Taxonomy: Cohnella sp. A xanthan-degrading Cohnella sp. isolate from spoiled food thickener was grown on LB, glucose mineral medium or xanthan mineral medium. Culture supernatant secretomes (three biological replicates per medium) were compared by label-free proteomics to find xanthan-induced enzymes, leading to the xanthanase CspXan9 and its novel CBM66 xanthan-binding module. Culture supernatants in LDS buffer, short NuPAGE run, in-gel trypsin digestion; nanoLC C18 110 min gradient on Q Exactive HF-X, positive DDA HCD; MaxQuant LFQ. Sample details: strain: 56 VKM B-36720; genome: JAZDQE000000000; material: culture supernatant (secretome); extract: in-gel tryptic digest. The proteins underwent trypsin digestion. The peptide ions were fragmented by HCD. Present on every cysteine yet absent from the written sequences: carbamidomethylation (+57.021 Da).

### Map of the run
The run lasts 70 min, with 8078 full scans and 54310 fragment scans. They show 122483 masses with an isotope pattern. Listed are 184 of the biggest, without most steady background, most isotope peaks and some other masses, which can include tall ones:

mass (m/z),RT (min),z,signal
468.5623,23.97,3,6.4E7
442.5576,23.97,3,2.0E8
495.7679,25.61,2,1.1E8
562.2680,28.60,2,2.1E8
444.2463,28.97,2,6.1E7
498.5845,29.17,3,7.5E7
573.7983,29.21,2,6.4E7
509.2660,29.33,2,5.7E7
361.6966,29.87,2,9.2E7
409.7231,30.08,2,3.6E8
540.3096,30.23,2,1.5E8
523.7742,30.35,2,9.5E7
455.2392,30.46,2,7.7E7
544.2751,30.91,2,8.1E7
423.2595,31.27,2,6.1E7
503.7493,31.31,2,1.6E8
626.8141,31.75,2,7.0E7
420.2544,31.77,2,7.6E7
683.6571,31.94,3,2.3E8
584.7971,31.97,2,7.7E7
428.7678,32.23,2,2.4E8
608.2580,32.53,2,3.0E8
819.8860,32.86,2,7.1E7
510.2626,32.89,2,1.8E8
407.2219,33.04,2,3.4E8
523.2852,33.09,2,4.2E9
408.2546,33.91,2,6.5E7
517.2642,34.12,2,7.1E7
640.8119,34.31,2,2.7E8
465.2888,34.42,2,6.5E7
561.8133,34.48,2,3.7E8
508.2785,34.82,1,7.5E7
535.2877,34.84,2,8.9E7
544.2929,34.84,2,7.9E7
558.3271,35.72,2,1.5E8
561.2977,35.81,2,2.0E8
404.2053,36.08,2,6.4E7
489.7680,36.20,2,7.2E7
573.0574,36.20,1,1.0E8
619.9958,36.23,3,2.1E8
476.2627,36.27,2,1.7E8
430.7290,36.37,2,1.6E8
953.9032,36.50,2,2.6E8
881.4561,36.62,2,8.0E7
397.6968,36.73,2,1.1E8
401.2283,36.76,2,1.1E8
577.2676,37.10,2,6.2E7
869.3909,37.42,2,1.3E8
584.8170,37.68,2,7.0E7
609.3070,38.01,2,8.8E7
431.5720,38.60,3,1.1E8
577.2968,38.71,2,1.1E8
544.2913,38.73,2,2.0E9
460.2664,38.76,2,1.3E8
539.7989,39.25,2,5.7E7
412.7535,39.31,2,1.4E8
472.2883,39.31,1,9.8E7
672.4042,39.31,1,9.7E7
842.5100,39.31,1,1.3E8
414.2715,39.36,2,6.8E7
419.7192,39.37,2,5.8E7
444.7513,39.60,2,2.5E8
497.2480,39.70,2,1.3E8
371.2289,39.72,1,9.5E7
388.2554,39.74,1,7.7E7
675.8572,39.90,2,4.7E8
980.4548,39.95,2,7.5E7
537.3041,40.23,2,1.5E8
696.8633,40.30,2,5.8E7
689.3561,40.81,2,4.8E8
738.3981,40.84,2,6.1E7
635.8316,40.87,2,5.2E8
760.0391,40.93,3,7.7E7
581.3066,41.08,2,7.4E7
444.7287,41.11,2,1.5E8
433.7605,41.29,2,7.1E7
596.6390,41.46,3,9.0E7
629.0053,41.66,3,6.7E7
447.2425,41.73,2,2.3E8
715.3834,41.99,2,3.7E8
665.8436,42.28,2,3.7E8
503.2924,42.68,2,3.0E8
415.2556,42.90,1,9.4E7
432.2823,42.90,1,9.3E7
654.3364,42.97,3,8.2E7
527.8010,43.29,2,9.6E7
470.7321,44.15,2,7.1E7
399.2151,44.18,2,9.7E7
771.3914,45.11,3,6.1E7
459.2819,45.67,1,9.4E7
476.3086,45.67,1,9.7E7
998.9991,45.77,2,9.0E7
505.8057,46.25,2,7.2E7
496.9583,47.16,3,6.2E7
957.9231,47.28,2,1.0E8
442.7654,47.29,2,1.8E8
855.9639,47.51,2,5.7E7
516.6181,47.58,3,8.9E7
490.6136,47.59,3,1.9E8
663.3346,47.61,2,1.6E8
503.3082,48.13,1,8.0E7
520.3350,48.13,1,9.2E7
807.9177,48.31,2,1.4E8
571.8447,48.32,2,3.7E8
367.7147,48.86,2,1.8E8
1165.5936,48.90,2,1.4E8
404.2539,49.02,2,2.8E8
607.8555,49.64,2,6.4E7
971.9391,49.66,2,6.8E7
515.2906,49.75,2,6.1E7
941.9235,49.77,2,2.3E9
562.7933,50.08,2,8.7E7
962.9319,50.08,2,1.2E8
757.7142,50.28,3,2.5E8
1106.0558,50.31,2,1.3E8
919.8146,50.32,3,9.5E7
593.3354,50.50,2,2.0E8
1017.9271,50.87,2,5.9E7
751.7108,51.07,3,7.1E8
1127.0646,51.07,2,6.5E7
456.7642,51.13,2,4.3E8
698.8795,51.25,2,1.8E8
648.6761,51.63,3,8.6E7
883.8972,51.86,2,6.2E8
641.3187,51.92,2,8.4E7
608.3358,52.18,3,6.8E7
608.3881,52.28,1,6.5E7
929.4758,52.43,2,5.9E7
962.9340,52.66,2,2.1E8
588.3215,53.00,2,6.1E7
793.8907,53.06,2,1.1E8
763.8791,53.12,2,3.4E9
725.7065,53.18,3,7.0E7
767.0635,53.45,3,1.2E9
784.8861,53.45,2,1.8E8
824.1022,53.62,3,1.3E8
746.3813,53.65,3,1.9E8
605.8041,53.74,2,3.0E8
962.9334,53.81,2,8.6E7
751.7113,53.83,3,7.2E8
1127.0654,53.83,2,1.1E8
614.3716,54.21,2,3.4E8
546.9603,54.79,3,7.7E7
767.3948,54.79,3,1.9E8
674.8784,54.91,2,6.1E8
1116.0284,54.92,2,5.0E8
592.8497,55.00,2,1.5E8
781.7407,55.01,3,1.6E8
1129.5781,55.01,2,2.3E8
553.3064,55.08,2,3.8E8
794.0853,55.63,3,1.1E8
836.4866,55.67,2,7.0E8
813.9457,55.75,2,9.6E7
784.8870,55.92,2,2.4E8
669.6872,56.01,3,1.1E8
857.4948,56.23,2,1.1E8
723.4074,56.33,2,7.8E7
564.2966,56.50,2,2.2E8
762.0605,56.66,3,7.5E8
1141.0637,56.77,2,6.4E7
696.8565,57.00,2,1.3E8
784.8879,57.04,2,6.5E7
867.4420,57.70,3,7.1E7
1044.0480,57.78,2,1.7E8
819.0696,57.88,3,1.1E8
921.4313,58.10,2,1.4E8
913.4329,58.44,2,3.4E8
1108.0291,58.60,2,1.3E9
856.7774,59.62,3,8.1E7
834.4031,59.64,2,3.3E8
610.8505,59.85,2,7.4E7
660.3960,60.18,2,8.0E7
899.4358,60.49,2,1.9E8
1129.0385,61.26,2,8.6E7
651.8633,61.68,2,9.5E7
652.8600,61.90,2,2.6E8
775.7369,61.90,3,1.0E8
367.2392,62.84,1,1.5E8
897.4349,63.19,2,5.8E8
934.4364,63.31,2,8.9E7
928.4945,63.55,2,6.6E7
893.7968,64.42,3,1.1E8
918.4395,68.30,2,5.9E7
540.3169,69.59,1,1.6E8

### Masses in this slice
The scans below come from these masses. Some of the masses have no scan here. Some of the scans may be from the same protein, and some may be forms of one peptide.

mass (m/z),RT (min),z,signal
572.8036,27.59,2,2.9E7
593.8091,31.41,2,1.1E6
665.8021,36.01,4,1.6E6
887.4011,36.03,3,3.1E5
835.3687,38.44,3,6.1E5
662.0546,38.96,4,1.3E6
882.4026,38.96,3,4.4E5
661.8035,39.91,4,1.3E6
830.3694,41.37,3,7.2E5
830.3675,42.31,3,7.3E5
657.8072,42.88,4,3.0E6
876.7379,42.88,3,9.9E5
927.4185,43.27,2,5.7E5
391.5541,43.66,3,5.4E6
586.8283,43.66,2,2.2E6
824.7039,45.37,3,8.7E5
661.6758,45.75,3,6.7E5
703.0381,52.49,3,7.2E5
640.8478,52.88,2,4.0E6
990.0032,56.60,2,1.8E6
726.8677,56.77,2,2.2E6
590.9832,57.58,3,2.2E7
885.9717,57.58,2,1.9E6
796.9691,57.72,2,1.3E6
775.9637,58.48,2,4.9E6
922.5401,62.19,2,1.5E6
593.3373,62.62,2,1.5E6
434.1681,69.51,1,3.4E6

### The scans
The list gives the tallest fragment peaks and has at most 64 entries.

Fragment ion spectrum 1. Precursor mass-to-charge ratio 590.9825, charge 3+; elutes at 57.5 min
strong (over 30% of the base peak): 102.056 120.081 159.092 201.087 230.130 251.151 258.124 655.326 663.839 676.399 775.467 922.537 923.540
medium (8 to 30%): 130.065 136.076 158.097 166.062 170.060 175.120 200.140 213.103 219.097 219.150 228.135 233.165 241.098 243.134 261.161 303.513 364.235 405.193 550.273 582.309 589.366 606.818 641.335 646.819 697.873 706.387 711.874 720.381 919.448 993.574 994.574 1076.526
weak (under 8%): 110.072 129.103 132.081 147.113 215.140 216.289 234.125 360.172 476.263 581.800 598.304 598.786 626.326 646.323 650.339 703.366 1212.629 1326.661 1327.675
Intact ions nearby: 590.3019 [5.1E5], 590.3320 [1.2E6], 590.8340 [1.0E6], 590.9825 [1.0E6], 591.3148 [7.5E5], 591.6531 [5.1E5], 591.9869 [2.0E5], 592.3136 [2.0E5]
Ion assignments:
| m/z | ion |
|---|---|
| 219.097 | y2 +EA |
| 251.151 | b2 +IH |
| 364.235 | b3 +I |
| 626.326 | b5 +FD |
| 550.273 | b9++ |
| 1212.629 | b10 +L |
| 606.818 | b10++ |
| 1326.661 | b11 +N |
| 663.839 | b11++ |
| 720.381 | b12++ +I |
| 201.087 | y2-H2O |
| 598.304 | b10-NH3++ |
| 655.326 | b11-NH3++ |
| 711.874 | b12-NH3++ |
| 102.056 | Imm-E |
| 110.072 | Imm-H |
| 120.081 | Imm-F |
| 1327.675 | b11 M+1 |
Best hit: IHIFDKDTELNILEA, 99%
From: Sn-glycerol-3-phosphate ABC transporter ATP-binding protein UgpC (ugpC, A0ABT6TPR2, Cohnella hashimotonis)
Another precursor seems to contribute: WAFVSSTLLR, charge 2, m/z 590.33; its peaks: y1 175.120, b2 258.124, b3 405.193, y5 589.366, y6 676.399, y7 775.467, y8 922.537, y9 993.574

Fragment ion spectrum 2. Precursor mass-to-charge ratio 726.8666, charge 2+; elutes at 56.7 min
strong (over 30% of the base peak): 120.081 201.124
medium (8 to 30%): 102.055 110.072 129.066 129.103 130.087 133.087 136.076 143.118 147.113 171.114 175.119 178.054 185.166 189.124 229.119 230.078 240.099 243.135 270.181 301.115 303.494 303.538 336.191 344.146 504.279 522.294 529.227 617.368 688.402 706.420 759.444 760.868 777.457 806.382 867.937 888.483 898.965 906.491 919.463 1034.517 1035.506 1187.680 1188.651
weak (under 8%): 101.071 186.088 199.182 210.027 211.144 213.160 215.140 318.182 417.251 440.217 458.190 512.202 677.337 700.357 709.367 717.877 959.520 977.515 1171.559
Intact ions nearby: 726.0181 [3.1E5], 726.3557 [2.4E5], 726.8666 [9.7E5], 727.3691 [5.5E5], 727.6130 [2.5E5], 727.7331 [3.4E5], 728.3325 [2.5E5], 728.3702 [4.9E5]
Ion assignments: none made
Best hit: unassigned

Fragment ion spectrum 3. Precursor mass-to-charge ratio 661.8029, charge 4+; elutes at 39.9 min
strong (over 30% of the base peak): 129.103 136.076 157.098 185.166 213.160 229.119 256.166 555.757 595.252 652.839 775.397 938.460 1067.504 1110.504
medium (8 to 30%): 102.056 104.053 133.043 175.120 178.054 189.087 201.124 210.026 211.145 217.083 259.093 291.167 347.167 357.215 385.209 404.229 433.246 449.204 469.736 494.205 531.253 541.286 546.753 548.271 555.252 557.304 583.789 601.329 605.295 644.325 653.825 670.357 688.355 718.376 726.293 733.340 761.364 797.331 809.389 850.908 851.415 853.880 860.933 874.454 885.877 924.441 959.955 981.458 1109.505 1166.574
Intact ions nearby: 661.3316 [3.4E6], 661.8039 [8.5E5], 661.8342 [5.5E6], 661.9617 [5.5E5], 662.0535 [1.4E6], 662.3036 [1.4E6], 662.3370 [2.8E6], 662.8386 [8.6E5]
Ion assignments:
| m/z | ion |
|---|---|
| 175.120 | y1 +R |
| 347.167 | y3 +GD |
| 494.205 | y4 +M(ox) |
| 595.252 | y5 +T |
| 726.293 | y6 +M |
| 797.331 | y7 +A |
| 885.877 | y15++ |
| 601.329 | b5 |
| 761.364 | b6 +C |
| 874.454 | b7 +I |
| 809.389 | b13++ |
| 924.441 | b15++ +TE |
| 959.955 | b16++ +A |
| 531.253 | y5-CH4SO |
| 853.880 | y15-CH4SO++ |
| 850.908 | b14-H2O++ |
| 102.056 | Imm-E |
| 104.053 | Imm-M |
| 133.043 | Imm-C(cam) |
| 136.076 | Imm-Y |
Best hit: RLETTCIYVTHDQTEAMTM(ox)GDR, 90%
From: Sn-glycerol-3-phosphate ABC transporter ATP-binding protein UgpC (ugpC, A0ABT6TPR2, Cohnella hashimotonis)
Another precursor seems to contribute: LVEEYFHSAAR, charge 2, m/z 661.33; its peaks: b2 213.160, y4 404.229, y5 541.286, y6 688.355, y7 851.415, y9 1109.505

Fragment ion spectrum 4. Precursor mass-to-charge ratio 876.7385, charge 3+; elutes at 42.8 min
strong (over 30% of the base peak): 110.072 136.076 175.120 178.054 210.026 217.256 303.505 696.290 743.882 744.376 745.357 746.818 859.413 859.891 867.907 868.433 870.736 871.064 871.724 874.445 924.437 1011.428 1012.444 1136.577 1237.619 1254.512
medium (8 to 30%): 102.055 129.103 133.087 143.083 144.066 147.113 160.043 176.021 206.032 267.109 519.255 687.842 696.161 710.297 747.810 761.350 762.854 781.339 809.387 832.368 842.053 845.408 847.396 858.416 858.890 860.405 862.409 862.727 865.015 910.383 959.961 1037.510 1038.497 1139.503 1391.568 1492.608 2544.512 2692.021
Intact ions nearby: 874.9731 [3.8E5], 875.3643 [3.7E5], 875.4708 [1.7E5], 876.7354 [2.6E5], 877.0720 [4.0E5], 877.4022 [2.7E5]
Against scan 3, this peptide measures about 15.99 Da lighter. Recurring here: scan 3's b6, b7, b13++, b15++, b16++ and y1. Moved by the same mass: scan 3's y6 to 710.297, y7 to 781.339.
Ion assignments:
| m/z | ion |
|---|---|
| 175.120 | y1 +R |
| 710.297 | y6 |
| 781.339 | y7 +A |
| 910.383 | y8 +E |
| 1011.428 | y9 +T |
| 1139.503 | y10 +Q |
| 1254.512 | y11 +D |
| 1391.568 | y12 +H |
| 696.290 | y12++ |
| 1492.608 | y13 +T |
| 746.818 | y13++ |
| 761.350 | b6 |
| 874.445 | b7 +I |
| 1037.510 | b8 +Y |
| 519.255 | b8++ |
| 1136.577 | b9 +V |
| 1237.619 | b10 +T |
| 687.842 | b11++ +H |
| 745.357 | b12++ +D |
| 809.387 | b13++ +Q |
| 924.437 | b15++ +TE |
| 959.961 | b16++ +A |
| 870.736 | precursor-H2O+++ |
| 871.064 | precursor-NH3+++ |
| 102.055 | Imm-E |
| 110.072 | Imm-H |
| 136.076 | Imm-Y |
Best hit: RLETTCIYVTHDQTEAMTMGDR, 99%
From: Sn-glycerol-3-phosphate ABC transporter ATP-binding protein UgpC (ugpC, A0ABT6TPR2, Cohnella hashimotonis)

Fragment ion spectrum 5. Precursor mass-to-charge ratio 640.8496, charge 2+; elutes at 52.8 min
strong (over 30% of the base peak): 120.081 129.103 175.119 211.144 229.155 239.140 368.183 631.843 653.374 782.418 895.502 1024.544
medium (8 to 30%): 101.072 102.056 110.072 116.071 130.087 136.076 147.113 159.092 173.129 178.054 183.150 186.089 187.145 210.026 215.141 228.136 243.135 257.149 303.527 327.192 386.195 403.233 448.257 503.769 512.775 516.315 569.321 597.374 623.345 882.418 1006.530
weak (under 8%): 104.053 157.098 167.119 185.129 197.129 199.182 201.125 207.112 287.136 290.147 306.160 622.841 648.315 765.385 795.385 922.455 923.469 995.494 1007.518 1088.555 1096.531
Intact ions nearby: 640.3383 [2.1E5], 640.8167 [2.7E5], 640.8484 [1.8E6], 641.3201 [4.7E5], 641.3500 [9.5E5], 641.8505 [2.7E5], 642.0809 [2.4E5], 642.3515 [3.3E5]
Ion assignments:
| m/z | ion |
|---|---|
| 175.119 | y1 +R |
| 290.147 | y2 +D |
| 403.233 | y3 +L |
| 516.315 | y4 +L |
| 653.374 | y5 +H |
| 327.192 | y5++ |
| 782.418 | y6 +E |
| 895.502 | y7 +I |
| 448.257 | y7++ |
| 1024.544 | y8 +E |
| 512.775 | y8++ |
| 569.321 | y9++ +L |
| 257.149 | b2 +(ac)-TL |
| 386.195 | b3 +E |
| 765.385 | b6 +IEH |
| 1006.530 | y8-H2O |
| 1007.518 | y8-NH3 |
| 503.769 | y8-H2O++ |
| 239.140 | b2-H2O |
| 368.183 | b3-H2O |
| 1088.555 | b9-H2O |
| 116.071 | a1 |
| 229.155 | a2 |
| 631.843 | precursor-H2O++ |
| 215.141 | internal-LE-CO |
| 243.135 | internal-LE |
| 102.056 | Imm-E |
| 110.072 | Imm-H |
Best hit: (ac)-TLEIEHLLDR, 80%
From: Sn-glycerol-3-phosphate ABC transporter ATP-binding protein UgpC (ugpC, A0ABT6TPR2, Cohnella hashimotonis), if the peptide is right

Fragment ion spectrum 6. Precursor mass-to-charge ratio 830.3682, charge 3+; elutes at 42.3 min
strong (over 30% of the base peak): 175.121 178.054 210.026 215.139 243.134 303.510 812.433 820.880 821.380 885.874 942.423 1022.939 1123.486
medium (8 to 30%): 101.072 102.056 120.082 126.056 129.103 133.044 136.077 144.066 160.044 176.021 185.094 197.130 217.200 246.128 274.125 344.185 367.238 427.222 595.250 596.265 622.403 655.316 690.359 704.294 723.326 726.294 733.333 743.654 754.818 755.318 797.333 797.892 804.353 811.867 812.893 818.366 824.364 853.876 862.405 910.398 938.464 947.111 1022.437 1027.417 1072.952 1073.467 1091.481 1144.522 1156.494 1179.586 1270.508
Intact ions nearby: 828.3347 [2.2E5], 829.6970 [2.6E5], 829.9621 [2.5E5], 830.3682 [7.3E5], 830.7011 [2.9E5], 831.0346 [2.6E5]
Ion assignments:
| m/z | ion |
|---|---|
| 175.121 | y1 +R |
| 595.250 | y5 |
| 726.294 | y6 +M |
| 797.333 | y7 +A |
| 1027.417 | y9 +TE |
| 1270.508 | y11 +DQ |
| 704.294 | y12++ +H |
| 754.818 | y13++ +T |
| 804.353 | y14++ +V |
| 885.874 | y15++ +Y |
| 942.423 | y16++ +I |
| 1022.437 | y17++ +C |
| 1072.952 | y18++ +T |
| 1123.486 | y19++ +T |
| 243.134 | b2 +LE |
| 344.185 | b3 +T |
| 733.333 | y7-CH4SO |
| 853.876 | y15-CH4SO++ |
| 427.222 | b4-H2O |
| 1091.481 | b19-NH3++ |
| 215.139 | a2 |
| 824.364 | precursor-NH3+++ |
| 246.128 | internal-CI-CO |
| 274.125 | internal-CI |
| 101.072 | Imm-Q |
| 102.056 | Imm-E |
| 133.044 | Imm-C(cam) |
| 136.077 | Imm-Y |
| 755.318 | y13++ M+1 |
| 1022.939 | y17++ M+1 |
Best hit: LETTCIYVTHDQTEAMTM(ox)GDR selected as M+1, 95%
From: Sn-glycerol-3-phosphate ABC transporter ATP-binding protein UgpC (ugpC, A0ABT6TPR2, Cohnella hashimotonis)

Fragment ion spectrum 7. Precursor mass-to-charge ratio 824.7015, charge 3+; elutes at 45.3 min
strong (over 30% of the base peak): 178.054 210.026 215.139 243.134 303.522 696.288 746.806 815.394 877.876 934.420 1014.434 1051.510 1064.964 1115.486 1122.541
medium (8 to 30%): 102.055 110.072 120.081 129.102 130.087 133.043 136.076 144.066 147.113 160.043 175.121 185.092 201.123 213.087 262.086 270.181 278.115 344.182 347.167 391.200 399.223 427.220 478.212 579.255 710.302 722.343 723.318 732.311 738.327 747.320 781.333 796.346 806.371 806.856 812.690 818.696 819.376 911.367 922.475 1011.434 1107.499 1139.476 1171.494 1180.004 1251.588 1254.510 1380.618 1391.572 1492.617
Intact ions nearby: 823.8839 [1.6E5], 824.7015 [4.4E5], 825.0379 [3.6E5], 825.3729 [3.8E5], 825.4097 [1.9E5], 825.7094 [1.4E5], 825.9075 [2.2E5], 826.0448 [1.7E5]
Against scan 4, this peptide measures about 156.11 Da lighter. Recurring here: scan 4's y6, y7, y9, y11, y12, y12++, y13 and y13++.
Ion assignments:
| m/z | ion |
|---|---|
| 175.121 | y1 +R |
| 347.167 | y3 +GD |
| 478.212 | y4 +M |
| 579.255 | y5 +T |
| 710.302 | y6 +M |
| 781.333 | y7 +A |
| 1011.434 | y9 +TE |
| 1139.476 | y10 +Q |
| 1254.510 | y11 +D |
| 1391.572 | y12 +H |
| 696.288 | y12++ |
| 1492.617 | y13 +T |
| 746.806 | y13++ |
| 796.346 | y14++ +V |
| 877.876 | y15++ +Y |
| 934.420 | y16++ +I |
| 1014.434 | y17++ +C |
| 1064.964 | y18++ +T |
| 1115.486 | y19++ +T |
| 1180.004 | y20++ +E |
| 243.134 | b2 +LE |
| 344.182 | b3 +T |
| 1171.494 | y20-NH3++ |
| 427.220 | b4-H2O |
| 215.139 | a2 |
| 818.696 | precursor-H2O+++ |
| 201.123 | internal-VT |
| 262.086 | internal-TC |
| 102.055 | Imm-E |
| 110.072 | Imm-H |
| 133.043 | Imm-C(cam) |
| 136.076 | Imm-Y |
Best hit: LETTCIYVTHDQTEAMTMGDR, 99%
From: Sn-glycerol-3-phosphate ABC transporter ATP-binding protein UgpC (ugpC, A0ABT6TPR2, Cohnella hashimotonis)
Another precursor seems to contribute: LGVEEAEVTNEANFK, charge 2, m/z 825.41; its peaks: y1 147.113, b3 270.181, b4 399.223, y6 722.343, y9 1051.510, y10 1122.541, y11 1251.588

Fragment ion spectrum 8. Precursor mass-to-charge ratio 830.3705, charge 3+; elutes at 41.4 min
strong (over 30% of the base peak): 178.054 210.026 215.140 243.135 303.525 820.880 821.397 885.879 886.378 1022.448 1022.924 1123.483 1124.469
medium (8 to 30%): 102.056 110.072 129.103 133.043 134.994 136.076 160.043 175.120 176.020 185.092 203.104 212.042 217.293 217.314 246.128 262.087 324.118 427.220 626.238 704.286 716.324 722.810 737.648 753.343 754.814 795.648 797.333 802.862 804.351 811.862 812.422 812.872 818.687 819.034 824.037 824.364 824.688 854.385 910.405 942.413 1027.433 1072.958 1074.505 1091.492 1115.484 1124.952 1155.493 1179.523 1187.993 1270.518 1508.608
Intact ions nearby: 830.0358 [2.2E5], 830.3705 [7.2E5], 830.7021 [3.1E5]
Ion assignments:
| m/z | ion |
|---|---|
| 175.120 | y1 +R |
| 797.333 | y7 |
| 1027.433 | y9 +TE |
| 1155.493 | y10 +Q |
| 1270.518 | y11 +D |
| 704.286 | y12++ +H |
| 1508.608 | y13 +T |
| 754.814 | y13++ |
| 804.351 | y14++ +V |
| 885.879 | y15++ +Y |
| 942.413 | y16++ +I |
| 1022.448 | y17++ +C |
| 1072.958 | y18++ +T |
| 1123.483 | y19++ +T |
| 1187.993 | y20++ +E |
| 243.135 | b2 +LE |
| 1091.492 | y10-CH4SO |
| 427.220 | b4-H2O |
| 722.810 | b12-NH3++ |
| 215.140 | a2 |
| 824.037 | precursor-H2O+++ |
| 824.364 | precursor-NH3+++ |
| 185.092 | internal-TT-H2O |
| 203.104 | internal-TT |
| 262.087 | internal-TC |
| 102.056 | Imm-E |
| 110.072 | Imm-H |
| 133.043 | Imm-C(cam) |
| 136.076 | Imm-Y |
| 886.378 | y15++ M+1 |
Best hit: LETTCIYVTHDQTEAM(ox)TMGDR selected as M+1, 60%; LETTCIYVTHDQTEAMTM(ox)GDR selected as M+1, 35%
From: Sn-glycerol-3-phosphate ABC transporter ATP-binding protein UgpC (ugpC, A0ABT6TPR2, Cohnella hashimotonis)

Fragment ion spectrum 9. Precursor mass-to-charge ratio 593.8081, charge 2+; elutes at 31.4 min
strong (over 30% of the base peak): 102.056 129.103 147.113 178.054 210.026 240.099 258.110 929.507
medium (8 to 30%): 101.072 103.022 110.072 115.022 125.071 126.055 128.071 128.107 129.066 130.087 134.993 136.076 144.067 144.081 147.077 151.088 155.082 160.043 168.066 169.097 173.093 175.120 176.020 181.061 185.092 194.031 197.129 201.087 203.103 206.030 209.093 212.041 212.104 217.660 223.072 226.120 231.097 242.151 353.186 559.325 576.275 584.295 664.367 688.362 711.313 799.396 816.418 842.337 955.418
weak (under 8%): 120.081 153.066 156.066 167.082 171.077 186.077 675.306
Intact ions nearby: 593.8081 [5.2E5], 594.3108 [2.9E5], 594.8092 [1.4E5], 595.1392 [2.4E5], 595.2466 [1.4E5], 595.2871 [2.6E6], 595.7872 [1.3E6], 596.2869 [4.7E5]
Ion assignments:
| m/z | ion |
|---|---|
| 147.113 | y1 +K |
| 559.325 | y5 |
| 688.362 | y6 +E |
| 816.418 | y7 +Q |
| 929.507 | y8 +L |
| 258.110 | b2 +(ac)-SQ |
| 129.103 | y1-H2O |
| 130.087 | y1-NH3 |
| 799.396 | y7-NH3 |
| 240.099 | b2-H2O |
| 353.186 | b3-H2O |
| 102.056 | a1 |
| 101.072 | Imm-Q |
Best hit: (ac)-SQLQEGQNIK, 85%
From: Sn-glycerol-3-phosphate ABC transporter ATP-binding protein UgpC (ugpC, A0ABT6TPR2, Cohnella hashimotonis)

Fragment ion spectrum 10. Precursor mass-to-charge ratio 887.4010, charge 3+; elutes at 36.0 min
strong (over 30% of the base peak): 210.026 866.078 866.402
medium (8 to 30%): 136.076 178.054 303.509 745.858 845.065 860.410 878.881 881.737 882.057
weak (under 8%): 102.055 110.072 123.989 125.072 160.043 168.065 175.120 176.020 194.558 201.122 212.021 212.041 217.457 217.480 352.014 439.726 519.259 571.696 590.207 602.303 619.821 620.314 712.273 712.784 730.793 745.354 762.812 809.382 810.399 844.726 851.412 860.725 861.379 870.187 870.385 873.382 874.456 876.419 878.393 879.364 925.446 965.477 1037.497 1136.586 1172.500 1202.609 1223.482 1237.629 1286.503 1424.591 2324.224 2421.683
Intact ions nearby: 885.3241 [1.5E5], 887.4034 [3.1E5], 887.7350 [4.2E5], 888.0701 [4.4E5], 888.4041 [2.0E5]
Compared with scan 3, the neutral mass is about 16.00 Da heavier. Shared peaks include scan 3's b7, b13++ and y1.
Ion assignments:
| m/z | ion |
|---|---|
| 175.120 | y1 +R |
| 1286.503 | y11 |
| 712.273 | y12++ +H |
| 762.812 | y13++ +T |
| 874.456 | b7 |
| 1037.497 | b8 +Y |
| 519.259 | b8++ |
| 1136.586 | b9 +V |
| 1237.629 | b10 +T |
| 745.354 | b12++ +HD |
| 809.382 | b13++ +Q |
| 851.412 | b14-NH3++ |
| 881.737 | precursor-NH3+++ |
| 102.055 | Imm-E |
| 110.072 | Imm-H |
| 136.076 | Imm-Y |
| 745.858 | b12++ M+1 |
Best hit: RLETTCIYVTHDQTEAM(ox)TM(ox)GDR, 90%
From: Sn-glycerol-3-phosphate ABC transporter ATP-binding protein UgpC (ugpC, A0ABT6TPR2, Cohnella hashimotonis)

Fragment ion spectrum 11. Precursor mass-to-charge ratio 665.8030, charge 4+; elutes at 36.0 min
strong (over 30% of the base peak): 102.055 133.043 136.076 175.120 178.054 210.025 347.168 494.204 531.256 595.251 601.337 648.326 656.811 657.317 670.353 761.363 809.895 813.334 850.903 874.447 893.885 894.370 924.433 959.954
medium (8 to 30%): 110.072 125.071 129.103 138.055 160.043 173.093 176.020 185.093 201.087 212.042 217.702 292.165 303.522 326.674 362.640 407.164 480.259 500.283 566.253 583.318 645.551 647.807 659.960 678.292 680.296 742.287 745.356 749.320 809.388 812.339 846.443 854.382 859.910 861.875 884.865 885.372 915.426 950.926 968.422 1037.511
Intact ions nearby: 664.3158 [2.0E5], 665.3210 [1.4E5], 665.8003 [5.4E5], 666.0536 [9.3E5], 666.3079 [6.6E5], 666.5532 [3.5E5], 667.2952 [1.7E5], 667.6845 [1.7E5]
Same neutral mass as scan 10, at another charge and at about the same time. Shared peaks include scan 10's b7, b8, b12++, b13++ and y1.
Ion assignments:
| m/z | ion |
|---|---|
| 175.120 | y1 +R |
| 347.168 | y3 +GD |
| 494.204 | y4 +M(ox) |
| 595.251 | y5 +T |
| 742.287 | y6 +M(ox) |
| 813.334 | y7 +A |
| 407.164 | y7++ |
| 812.339 | y14++ |
| 893.885 | y15++ +Y |
| 500.283 | b4 |
| 601.337 | b5 +T |
| 761.363 | b6 +C |
| 874.447 | b7 +I |
| 1037.511 | b8 +Y |
| 745.356 | b12++ |
| 809.388 | b13++ +Q |
| 859.910 | b14++ +T |
| 924.433 | b15++ +E |
| 959.954 | b16++ +A |
| 531.256 | y5-CH4SO |
| 678.292 | y6-CH4SO |
| 362.640 | y6-H2O++ |
| 861.875 | y15-CH4SO++ |
| 884.865 | y15-H2O++ |
| 885.372 | y15-NH3++ |
| 583.318 | b5-H2O |
| 292.165 | b5-H2O++ |
| 850.903 | b14-H2O++ |
| 915.426 | b15-H2O++ |
| 173.093 | internal-EA-CO |
| 201.087 | internal-EA |
| 102.055 | Imm-E |
| 110.072 | Imm-H |
| 133.043 | Imm-C(cam) |
| 136.076 | Imm-Y |
| 809.895 | b13++ M+1 |
Best hit: RLETTCIYVTHDQTEAM(ox)TM(ox)GDR, 99%
From: Sn-glycerol-3-phosphate ABC transporter ATP-binding protein UgpC (ugpC, A0ABT6TPR2, Cohnella hashimotonis)

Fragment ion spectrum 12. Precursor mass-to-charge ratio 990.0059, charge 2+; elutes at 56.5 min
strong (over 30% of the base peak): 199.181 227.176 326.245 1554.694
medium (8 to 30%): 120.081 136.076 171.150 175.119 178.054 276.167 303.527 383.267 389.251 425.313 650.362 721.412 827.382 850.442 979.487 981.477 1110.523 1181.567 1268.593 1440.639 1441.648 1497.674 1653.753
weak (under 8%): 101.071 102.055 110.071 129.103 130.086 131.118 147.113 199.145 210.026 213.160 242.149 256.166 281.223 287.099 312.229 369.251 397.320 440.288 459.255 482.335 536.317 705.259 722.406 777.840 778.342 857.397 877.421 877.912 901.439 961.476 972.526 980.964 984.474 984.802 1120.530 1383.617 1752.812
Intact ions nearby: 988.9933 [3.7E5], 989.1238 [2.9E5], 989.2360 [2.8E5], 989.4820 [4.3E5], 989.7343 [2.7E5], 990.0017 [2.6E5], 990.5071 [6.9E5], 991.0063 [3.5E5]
Ion assignments:
| m/z | ion |
|---|---|
| 175.119 | y1 +R |
| 276.167 | y2 +T |
| 389.251 | y3 +L |
| 536.317 | y4 +F |
| 650.362 | y5 +N |
| 850.442 | y7 +EA |
| 979.487 | y8 +E |
| 1110.523 | y9 +M |
| 1181.567 | y10 +A |
| 1268.593 | y11 +S |
| 1383.617 | y12 +D |
| 1440.639 | y13 +G |
| 1497.674 | y14 +G |
| 1554.694 | y15 +G |
| 777.840 | y15++ |
| 1653.753 | y16 +V |
| 827.382 | y16++ |
| 1752.812 | y17 +V |
| 227.176 | b2 +II |
| 326.245 | b3 +V |
| 425.313 | b4 +V |
| 482.335 | b5 +G |
| 961.476 | y8-H2O |
| 199.181 | a2 |
| 397.320 | a4 |
| 981.477 | precursor-NH3++ |
| 171.150 | internal-VV-CO |
| 199.145 | internal-VV |
| 213.160 | internal-IV |
| 256.166 | internal-VVG |
| 287.099 | internal-GGGD |
| 312.229 | internal-IVV |
| 369.251 | internal-IVVG |
| 102.055 | Imm-E |
| 120.081 | Imm-F |
| 778.342 | y15++ M+1 |
| 1441.648 | y13 M+1 |
Best hit: IIVVGGGDSAMEEANFLTR, 99%
From: Thioredoxin reductase (trxB, A0ABT6TRF1, Cohnella hashimotonis)

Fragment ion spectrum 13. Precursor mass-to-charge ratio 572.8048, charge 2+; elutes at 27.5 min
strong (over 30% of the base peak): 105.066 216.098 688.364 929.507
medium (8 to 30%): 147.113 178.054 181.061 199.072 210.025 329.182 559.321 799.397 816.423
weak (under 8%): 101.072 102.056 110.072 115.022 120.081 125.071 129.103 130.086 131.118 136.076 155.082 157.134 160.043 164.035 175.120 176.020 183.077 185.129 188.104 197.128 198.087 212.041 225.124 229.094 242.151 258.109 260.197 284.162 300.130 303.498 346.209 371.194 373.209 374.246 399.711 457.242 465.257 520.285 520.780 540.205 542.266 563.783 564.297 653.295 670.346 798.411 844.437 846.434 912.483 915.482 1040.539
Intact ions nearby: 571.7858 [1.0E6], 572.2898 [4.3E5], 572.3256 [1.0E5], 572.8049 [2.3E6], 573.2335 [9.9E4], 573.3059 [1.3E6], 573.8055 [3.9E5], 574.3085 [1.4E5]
Against scan 9, the neutral mass is about 42.01 Da lighter. Shared peaks include that scan's y1, y5, y6, y7 and y8. Shifted by that mass: that scan's b2 to 216.098.
Ion assignments:
| m/z | ion |
|---|---|
| 147.113 | y1 +K |
| 260.197 | y2 +I |
| 559.321 | y5 +GQN |
| 688.364 | y6 +E |
| 816.423 | y7 +Q |
| 929.507 | y8 +L |
| 465.257 | y8++ |
| 216.098 | b2 +SQ |
| 329.182 | b3 +L |
| 457.242 | b4 +Q |
| 129.103 | y1-H2O |
| 130.086 | y1-NH3 |
| 798.411 | y7-H2O |
| 799.397 | y7-NH3 |
| 399.711 | y7-H2O++ |
| 912.483 | y8-NH3 |
| 1040.539 | y9-NH3 |
| 520.285 | y9-H2O++ |
| 198.087 | b2-H2O |
| 199.072 | b2-NH3 |
| 188.104 | a2 |
| 242.151 | internal-QL |
| 258.109 | internal-QE |
| 300.130 | internal-GQN |
| 371.194 | internal-LQE |
| 101.072 | Imm-Q |
| 102.056 | Imm-E |
Best hit: SQLQEGQNIK, 99%
From: Sn-glycerol-3-phosphate ABC transporter ATP-binding protein UgpC (ugpC, A0ABT6TPR2, Cohnella hashimotonis)

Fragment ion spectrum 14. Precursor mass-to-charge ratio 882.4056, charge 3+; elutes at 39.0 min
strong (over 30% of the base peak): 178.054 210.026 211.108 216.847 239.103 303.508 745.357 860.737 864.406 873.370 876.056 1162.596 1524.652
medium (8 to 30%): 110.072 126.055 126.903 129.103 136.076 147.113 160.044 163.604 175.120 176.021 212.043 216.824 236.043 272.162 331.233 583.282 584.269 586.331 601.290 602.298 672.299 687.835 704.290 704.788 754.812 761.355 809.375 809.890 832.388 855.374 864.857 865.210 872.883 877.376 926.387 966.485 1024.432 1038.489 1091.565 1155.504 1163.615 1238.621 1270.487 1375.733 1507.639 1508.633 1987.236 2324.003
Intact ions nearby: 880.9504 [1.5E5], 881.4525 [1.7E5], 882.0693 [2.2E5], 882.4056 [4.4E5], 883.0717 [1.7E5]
Ion assignments:
| m/z | ion |
|---|---|
| 175.120 | y1 +R |
| 926.387 | y8 |
| 1270.487 | y11 +DQT |
| 704.290 | y12++ +H |
| 1508.633 | y13 +T |
| 754.812 | y13++ |
| 761.355 | b6 |
| 687.835 | b11++ |
| 745.357 | b12++ +D |
| 809.375 | b13++ +Q |
| 877.376 | y15-NH3++ |
| 860.737 | precursor-CH4SO+++ |
| 876.056 | precursor-H2O+++ |
| 110.072 | Imm-H |
| 136.076 | Imm-Y |
| 704.788 | y12++ M+1 |
Best hit: RLETTCIYVTHDQTEAM(ox)TMGDR selected as M+1, 55%; RLETTCIYVTHDQTEAMTM(ox)GDR selected as M+1, 25%
From: Sn-glycerol-3-phosphate ABC transporter ATP-binding protein UgpC (ugpC, A0ABT6TPR2, Cohnella hashimotonis)

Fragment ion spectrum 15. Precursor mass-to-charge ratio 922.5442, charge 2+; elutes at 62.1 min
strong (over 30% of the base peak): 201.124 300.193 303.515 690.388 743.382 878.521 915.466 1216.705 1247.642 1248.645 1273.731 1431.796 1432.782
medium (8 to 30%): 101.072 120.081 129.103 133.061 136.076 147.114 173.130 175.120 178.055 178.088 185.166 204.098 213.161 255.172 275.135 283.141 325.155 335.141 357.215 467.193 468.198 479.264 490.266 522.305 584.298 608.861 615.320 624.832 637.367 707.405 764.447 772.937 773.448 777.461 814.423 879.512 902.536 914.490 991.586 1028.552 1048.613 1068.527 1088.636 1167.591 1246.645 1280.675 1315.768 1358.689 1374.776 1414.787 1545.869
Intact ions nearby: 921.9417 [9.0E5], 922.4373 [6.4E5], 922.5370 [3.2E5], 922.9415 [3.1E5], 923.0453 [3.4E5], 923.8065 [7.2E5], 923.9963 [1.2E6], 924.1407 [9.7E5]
Ion assignments:
| m/z | ion |
|---|---|
| 175.120 | y1 +R |
| 522.305 | y4 +YLA |
| 777.461 | y7 +AAI |
| 878.521 | y8 +T |
| 991.586 | y9 +L |
| 1048.613 | y10 +G |
| 1216.705 | y12 +PA |
| 608.861 | y12++ |
| 1273.731 | y13 +G |
| 637.367 | y13++ |
| 1374.776 | y14 +T |
| 1431.796 | y15 +G |
| 772.937 | y16++ +I |
| 201.124 | b2 +SI |
| 300.193 | b3 +V |
| 1414.787 | y15-NH3 |
| 707.405 | b8-H2O |
| 173.130 | a2 |
| 185.166 | internal-IV-CO |
| 213.161 | internal-IV |
| 283.141 | internal-GPAG |
| 357.215 | internal-LTAA |
| 136.076 | Imm-Y |
Best hit: SIVIGTGPAGLTAAIYLAR, 99%
From: Thioredoxin reductase (trxB, A0ABT6TRF1, Cohnella hashimotonis)

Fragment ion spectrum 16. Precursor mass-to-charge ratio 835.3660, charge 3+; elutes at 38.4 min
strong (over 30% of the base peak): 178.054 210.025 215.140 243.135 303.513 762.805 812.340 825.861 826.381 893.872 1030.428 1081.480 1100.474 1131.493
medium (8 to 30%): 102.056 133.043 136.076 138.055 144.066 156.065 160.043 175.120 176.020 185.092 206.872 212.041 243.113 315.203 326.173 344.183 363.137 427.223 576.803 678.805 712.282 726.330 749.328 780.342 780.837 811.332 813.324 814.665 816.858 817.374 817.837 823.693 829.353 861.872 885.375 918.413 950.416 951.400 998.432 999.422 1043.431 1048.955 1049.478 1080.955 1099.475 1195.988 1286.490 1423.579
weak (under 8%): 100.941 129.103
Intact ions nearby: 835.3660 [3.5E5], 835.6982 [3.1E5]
Relative to scan 7, the neutral mass is about 31.99 Da heavier. Recurring here: scan 7's b2, b3 and y1. Moved by the same mass, divided by the ion's charge: that scan's y7 to 813.324, y9 to 1043.431, y11 to 1286.490, y12 to 1423.579, y12++ to 712.282.
Ion assignments:
| m/z | ion |
|---|---|
| 175.120 | y1 +R |
| 813.324 | y7 |
| 1043.431 | y9 +TE |
| 1286.490 | y11 +DQ |
| 1423.579 | y12 +H |
| 712.282 | y12++ |
| 762.805 | y13++ +T |
| 812.340 | y14++ +V |
| 893.872 | y15++ +Y |
| 950.416 | y16++ +I |
| 1030.428 | y17++ +C |
| 1080.955 | y18++ +T |
| 1131.493 | y19++ +T |
| 1195.988 | y20++ +E |
| 243.135 | b2 +LE |
| 344.183 | b3 +T |
| 363.137 | y6-NH3++ |
| 749.328 | y7-CH4SO |
| 780.342 | y14-CH4SO++ |
| 861.872 | y15-CH4SO++ |
| 885.375 | y15-NH3++ |
| 918.413 | y16-CH4SO++ |
| 998.432 | y17-CH4SO++ |
| 1048.955 | y18-CH4SO++ |
| 326.173 | b3-H2O |
| 427.223 | b4-H2O |
| 1099.475 | b19-NH3++ |
| 215.140 | a2 |
| 829.353 | precursor-H2O+++ |
| 102.056 | Imm-E |
| 133.043 | Imm-C(cam) |
| 136.076 | Imm-Y |
| 780.837 | y14-CH4SO++ M+1 |
Best hit: LETTCIYVTHDQTEAM(ox)TM(ox)GDR, 99%
From: Sn-glycerol-3-phosphate ABC transporter ATP-binding protein UgpC (ugpC, A0ABT6TPR2, Cohnella hashimotonis)

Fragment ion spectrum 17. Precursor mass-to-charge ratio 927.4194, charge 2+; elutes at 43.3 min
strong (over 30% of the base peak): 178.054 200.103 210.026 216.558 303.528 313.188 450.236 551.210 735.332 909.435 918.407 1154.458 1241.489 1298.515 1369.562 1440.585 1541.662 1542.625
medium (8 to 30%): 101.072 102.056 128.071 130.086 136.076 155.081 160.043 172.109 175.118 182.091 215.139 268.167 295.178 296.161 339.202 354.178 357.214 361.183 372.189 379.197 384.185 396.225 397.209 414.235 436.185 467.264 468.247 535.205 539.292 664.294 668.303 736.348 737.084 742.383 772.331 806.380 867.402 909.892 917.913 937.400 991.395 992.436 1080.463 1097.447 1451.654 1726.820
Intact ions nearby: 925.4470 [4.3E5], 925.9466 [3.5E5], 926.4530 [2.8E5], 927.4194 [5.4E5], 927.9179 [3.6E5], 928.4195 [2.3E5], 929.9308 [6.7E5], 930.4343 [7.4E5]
Ion assignments:
| m/z | ion |
|---|---|
| 436.185 | y3 +CEK |
| 551.210 | y4 +D |
| 664.294 | y5 +L |
| 735.332 | y6 +A |
| 806.380 | y7 +A |
| 937.400 | y8 +M |
| 1097.447 | y9 +C |
| 1154.458 | y10 +G |
| 1241.489 | y11 +S |
| 1298.515 | y12 +G |
| 1369.562 | y13 +A |
| 1440.585 | y14 +A |
| 1541.662 | y15 +T |
| 200.103 | b2 +QA |
| 313.188 | b3 +I |
| 414.235 | b4 +T |
| 130.086 | y1-NH3 |
| 182.091 | b2-H2O |
| 295.178 | b3-H2O |
| 296.161 | b3-NH3 |
| 396.225 | b4-H2O |
| 397.209 | b4-NH3 |
| 467.264 | b5-H2O |
| 468.247 | b5-NH3 |
| 539.292 | b6-NH3 |
| 101.072 | a1 |
| 172.109 | a2 |
| 918.407 | precursor-H2O++ |
| 215.139 | internal-IT |
| 357.214 | internal-AITA |
| 102.056 | Imm-E |
Best hit: QAITAAGSGCMAALDCEK, 99%
From: Thioredoxin reductase (trxB, A0ABT6TRF1, Cohnella hashimotonis)

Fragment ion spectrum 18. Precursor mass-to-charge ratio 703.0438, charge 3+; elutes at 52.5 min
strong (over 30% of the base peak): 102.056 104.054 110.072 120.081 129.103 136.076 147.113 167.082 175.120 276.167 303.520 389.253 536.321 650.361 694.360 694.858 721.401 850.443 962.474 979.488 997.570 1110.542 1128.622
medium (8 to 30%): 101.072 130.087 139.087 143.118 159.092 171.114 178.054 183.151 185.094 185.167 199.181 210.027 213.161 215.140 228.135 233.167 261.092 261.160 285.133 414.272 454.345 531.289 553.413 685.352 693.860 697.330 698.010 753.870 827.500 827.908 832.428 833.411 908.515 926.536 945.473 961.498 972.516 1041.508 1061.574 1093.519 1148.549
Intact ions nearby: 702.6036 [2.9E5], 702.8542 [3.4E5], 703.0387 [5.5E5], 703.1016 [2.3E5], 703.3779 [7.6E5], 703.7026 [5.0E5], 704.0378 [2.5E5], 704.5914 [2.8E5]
Against scan 12, this peptide measures about 128.11 Da heavier. The peaks in common include scan 12's y1, y2, y3, y4, y5, y7, y8 and y9. Moved by the same mass: scan 12's b3 to 454.345 (b4 here), b4 to 553.413 (b5 here).
Ion assignments:
| m/z | ion |
|---|---|
| 175.120 | y1 +R |
| 276.167 | y2 +T |
| 389.253 | y3 +L |
| 536.321 | y4 +F |
| 650.361 | y5 +N |
| 721.401 | y6 +A |
| 850.443 | y7 +E |
| 979.488 | y8 +E |
| 1110.542 | y9 +M |
| 454.345 | b4 |
| 553.413 | b5 +V |
| 926.536 | b10 |
| 997.570 | b11 +A |
| 1128.622 | b12 +M |
| 693.860 | b14++ +EE |
| 832.428 | y7-H2O |
| 833.411 | y7-NH3 |
| 962.474 | y8-NH3 |
| 908.515 | b10-H2O |
| 185.167 | internal-IV-CO |
| 213.161 | internal-IV |
| 215.140 | internal-LT |
| 233.167 | internal-FL-CO |
| 261.092 | internal-ME |
| 261.160 | internal-FL |
| 102.056 | Imm-E |
| 104.054 | Imm-M |
| 120.081 | Imm-F |
| 694.360 | b14++ M+1 |
| 694.858 | b14++ M+2 |
Best hit: KIIVVGGGDSAMEEANFLTR, 90%
From: Thioredoxin reductase (trxB, A0ABT6TRF1, Cohnella hashimotonis)

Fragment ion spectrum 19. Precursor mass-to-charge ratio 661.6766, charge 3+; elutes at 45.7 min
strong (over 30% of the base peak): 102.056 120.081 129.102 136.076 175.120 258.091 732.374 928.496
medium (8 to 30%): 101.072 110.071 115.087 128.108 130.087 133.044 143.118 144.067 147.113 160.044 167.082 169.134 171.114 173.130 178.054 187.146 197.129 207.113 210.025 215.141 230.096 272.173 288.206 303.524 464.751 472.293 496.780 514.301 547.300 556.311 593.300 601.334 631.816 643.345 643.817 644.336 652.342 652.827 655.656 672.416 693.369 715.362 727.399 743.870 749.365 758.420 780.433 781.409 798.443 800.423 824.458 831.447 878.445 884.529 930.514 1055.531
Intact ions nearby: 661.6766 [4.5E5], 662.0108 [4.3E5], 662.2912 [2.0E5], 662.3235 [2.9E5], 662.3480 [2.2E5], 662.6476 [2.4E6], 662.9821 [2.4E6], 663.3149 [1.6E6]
Ion assignments: none made
Best hit: none found

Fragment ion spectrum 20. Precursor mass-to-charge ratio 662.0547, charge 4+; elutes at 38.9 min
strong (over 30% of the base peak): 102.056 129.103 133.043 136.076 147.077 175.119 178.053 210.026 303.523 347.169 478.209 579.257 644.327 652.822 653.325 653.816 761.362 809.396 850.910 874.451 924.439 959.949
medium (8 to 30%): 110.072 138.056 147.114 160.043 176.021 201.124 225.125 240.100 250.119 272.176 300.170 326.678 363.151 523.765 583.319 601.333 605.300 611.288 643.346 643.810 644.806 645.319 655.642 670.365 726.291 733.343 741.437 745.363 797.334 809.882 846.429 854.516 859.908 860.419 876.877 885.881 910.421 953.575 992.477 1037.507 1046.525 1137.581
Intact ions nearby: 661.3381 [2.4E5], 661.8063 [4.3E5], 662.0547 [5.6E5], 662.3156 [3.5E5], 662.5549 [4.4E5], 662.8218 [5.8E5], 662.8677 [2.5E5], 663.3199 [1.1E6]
Ion assignments:
| m/z | ion |
|---|---|
| 175.119 | y1 +R |
| 347.169 | y3 +GD |
| 478.209 | y4 +M |
| 579.257 | y5 +T |
| 726.291 | y6 +M(ox) |
| 797.334 | y7 +A |
| 885.881 | y15++ |
| 601.333 | b5 |
| 761.362 | b6 +C |
| 874.451 | b7 +I |
| 1037.507 | b8 +Y |
| 745.363 | b12++ |
| 809.396 | b13++ +Q |
| 859.908 | b14++ +T |
| 924.439 | b15++ +E |
| 959.949 | b16++ +A |
| 876.877 | y15-H2O++ |
| 583.319 | b5-H2O |
| 850.910 | b14-H2O++ |
| 201.124 | internal-VT |
| 102.056 | Imm-E |
| 110.072 | Imm-H |
| 133.043 | Imm-C(cam) |
| 136.076 | Imm-Y |
Best hit: RLETTCIYVTHDQTEAM(ox)TMGDR selected as M+1, 99%
From: Sn-glycerol-3-phosphate ABC transporter ATP-binding protein UgpC (ugpC, A0ABT6TPR2, Cohnella hashimotonis)

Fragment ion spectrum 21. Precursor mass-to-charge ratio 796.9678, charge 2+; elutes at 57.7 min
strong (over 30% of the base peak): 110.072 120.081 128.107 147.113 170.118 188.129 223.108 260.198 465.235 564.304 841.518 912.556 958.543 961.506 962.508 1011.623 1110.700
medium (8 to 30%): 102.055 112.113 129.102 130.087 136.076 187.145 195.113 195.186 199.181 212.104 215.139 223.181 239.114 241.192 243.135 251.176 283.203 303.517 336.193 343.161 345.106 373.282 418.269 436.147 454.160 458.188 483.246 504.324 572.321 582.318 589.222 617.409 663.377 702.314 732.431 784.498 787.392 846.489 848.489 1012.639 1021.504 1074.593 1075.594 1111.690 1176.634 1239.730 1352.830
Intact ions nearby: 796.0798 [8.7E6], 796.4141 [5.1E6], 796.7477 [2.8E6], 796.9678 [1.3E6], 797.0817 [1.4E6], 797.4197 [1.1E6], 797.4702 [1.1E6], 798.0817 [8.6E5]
Ion assignments:
| m/z | ion |
|---|---|
| 147.113 | y1 +K |
| 260.198 | y2 +L |
| 418.269 | y4 +TG |
| 784.498 | y8 |
| 841.518 | y9 +G |
| 912.556 | y10 +A |
| 1011.623 | y11 +V |
| 1110.700 | y12 +V |
| 1239.730 | y13 +E |
| 1352.830 | y14 +L |
| 483.246 | b4 |
| 582.318 | b5 +V |
| 129.102 | y1-H2O |
| 130.087 | y1-NH3 |
| 223.108 | b2-H2O |
| 336.193 | b3-H2O |
| 465.235 | b4-H2O |
| 564.304 | b5-H2O |
| 663.377 | b6-H2O |
| 215.139 | internal-LE-CO |
| 243.135 | internal-LE |
| 102.055 | Imm-E |
Best hit: (ac)-TPLEVVAGPLGVTGLK, 55%
From: Thioredoxin reductase (trxB, A0ABT6TRF1, Cohnella hashimotonis), if the peptide is right

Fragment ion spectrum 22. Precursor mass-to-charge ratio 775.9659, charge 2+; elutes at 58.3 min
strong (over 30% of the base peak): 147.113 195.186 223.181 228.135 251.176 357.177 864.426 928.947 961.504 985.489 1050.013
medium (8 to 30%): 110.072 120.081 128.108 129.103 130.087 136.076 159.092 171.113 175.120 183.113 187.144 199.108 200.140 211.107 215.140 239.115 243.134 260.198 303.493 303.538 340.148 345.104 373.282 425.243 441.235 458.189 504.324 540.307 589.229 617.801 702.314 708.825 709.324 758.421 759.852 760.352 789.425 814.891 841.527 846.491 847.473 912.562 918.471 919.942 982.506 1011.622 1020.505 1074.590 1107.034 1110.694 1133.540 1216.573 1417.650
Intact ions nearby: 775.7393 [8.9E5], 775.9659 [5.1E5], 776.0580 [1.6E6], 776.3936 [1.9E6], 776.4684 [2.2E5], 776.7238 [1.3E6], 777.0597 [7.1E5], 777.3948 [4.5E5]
Ion assignments:
| m/z | ion |
|---|---|
| 147.113 | y1 +K |
| 260.198 | y2 +L |
| 841.527 | y9 |
| 912.562 | y10 +A |
| 1011.622 | y11 +V |
| 1110.694 | y12 +V |
| 199.108 | b2 +TP |
| 441.235 | b4 +LE |
| 540.307 | b5 +V |
| 129.103 | y1-H2O |
| 130.087 | y1-NH3 |
| 171.113 | a2 |
Best hit: TPLEVVAGPLGVTGLK, 90%
From: Thioredoxin reductase (trxB, A0ABT6TRF1, Cohnella hashimotonis)

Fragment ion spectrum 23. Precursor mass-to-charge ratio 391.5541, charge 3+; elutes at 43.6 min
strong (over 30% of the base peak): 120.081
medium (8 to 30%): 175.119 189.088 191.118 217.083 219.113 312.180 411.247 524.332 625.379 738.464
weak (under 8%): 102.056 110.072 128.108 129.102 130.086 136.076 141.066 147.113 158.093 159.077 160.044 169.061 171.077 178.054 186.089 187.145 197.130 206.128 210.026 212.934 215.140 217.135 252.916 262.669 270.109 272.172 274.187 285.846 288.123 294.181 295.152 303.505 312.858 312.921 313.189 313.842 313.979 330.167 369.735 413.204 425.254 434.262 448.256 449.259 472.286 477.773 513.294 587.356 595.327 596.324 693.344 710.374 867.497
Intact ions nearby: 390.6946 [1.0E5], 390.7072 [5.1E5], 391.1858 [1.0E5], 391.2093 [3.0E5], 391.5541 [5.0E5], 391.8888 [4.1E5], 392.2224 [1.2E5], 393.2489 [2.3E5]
Ion assignments:
| m/z | ion |
|---|---|
| 175.119 | y1 +R |
| 312.180 | y2 +H |
| 411.247 | y3 +V |
| 206.128 | y3++ |
| 524.332 | y4 +L |
| 262.669 | y4++ |
| 625.379 | y5 +T |
| 313.189 | y5++ |
| 738.464 | y6 +L |
| 369.735 | y6++ |
| 867.497 | y7 +E |
| 434.262 | y7++ |
| 477.773 | y8++ +S |
| 513.294 | y9++ +A |
| 219.113 | b2 +FA |
| 158.093 | y1-NH3 |
| 295.152 | y2-NH3 |
| 425.254 | y7-H2O++ |
| 191.118 | a2 |
| 141.066 | internal-AS-H2O |
| 159.077 | internal-AS |
| 187.145 | internal-LT-CO |
| 189.088 | internal-SE-CO |
| 197.130 | internal-LT-H2O |
| 215.140 | internal-LT |
| 217.083 | internal-SE |
| 330.167 | internal-SEL |
| 102.056 | Imm-E |
| 110.072 | Imm-H |
| 120.081 | Imm-F |
Best hit: FASELTLVHR, 99%
From: Thioredoxin reductase (trxB, A0ABT6TRF1, Cohnella hashimotonis)

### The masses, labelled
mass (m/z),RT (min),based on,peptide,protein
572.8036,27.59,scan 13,SQLQEGQNIK,ugpC
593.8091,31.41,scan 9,(ac)-SQLQEGQNIK,ugpC
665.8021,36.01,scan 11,RLETTCIYVTHDQTEAM(ox)TM(ox)GDR,ugpC
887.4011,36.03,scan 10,RLETTCIYVTHDQTEAM(ox)TM(ox)GDR,ugpC
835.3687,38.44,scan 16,LETTCIYVTHDQTEAM(ox)TM(ox)GDR,ugpC
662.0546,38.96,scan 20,RLETTCIYVTHDQTEAM(ox)TMGDR selected as M+1,ugpC
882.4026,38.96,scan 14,RLETTCIYVTHDQTEAM(ox)TMGDR selected as M+1 (site uncertain),ugpC
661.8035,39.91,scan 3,RLETTCIYVTHDQTEAMTM(ox)GDR,ugpC
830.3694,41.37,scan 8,LETTCIYVTHDQTEAM(ox)TMGDR selected as M+1 (site uncertain),ugpC
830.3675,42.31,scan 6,LETTCIYVTHDQTEAMTM(ox)GDR selected as M+1,ugpC
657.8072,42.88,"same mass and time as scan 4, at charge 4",RLETTCIYVTHDQTEAMTMGDR,ugpC
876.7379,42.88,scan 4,RLETTCIYVTHDQTEAMTMGDR,ugpC
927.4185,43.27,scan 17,QAITAAGSGCMAALDCEK,trxB
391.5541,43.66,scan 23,FASELTLVHR,trxB
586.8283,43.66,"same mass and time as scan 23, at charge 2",FASELTLVHR,trxB
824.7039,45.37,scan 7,LETTCIYVTHDQTEAMTMGDR,ugpC
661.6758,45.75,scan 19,unknown,-
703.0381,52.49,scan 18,KIIVVGGGDSAMEEANFLTR,trxB
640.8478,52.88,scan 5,(ac)-TLEIEHLLDR (uncertain),"ugpC, if the peptide is right"
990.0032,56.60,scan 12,IIVVGGGDSAMEEANFLTR,trxB
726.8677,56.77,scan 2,unknown,-
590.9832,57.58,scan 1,IHIFDKDTELNILEA,ugpC
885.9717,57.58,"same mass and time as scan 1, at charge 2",IHIFDKDTELNILEA,ugpC
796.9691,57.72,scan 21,(ac)-TPLEVVAGPLGVTGLK (uncertain),"trxB, if the peptide is right"
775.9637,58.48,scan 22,TPLEVVAGPLGVTGLK,trxB
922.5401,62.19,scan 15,SIVIGTGPAGLTAAIYLAR,trxB
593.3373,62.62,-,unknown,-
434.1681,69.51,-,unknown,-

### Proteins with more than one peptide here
- Scans 1, 3, 4, 6, 7, 8, 9, 10, 11, 13, 14, 16 and 20: 4 peptides of Sn-glycerol-3-phosphate ABC transporter ATP-binding protein UgpC (ugpC, A0ABT6TPR2, Cohnella hashimotonis). These scans cover residues 184-205, 342-351 and 359-373 of its 373 residues. Scan 5 may belong here too.
- Scans 12, 15, 17, 18, 22 and 23: 6 peptides of Thioredoxin reductase (trxB, A0ABT6TRF1, Cohnella hashimotonis). These scans cover residues 4-22, 144-173, 200-215 and 284-301 of its 316 residues. Scan 21 may belong here too.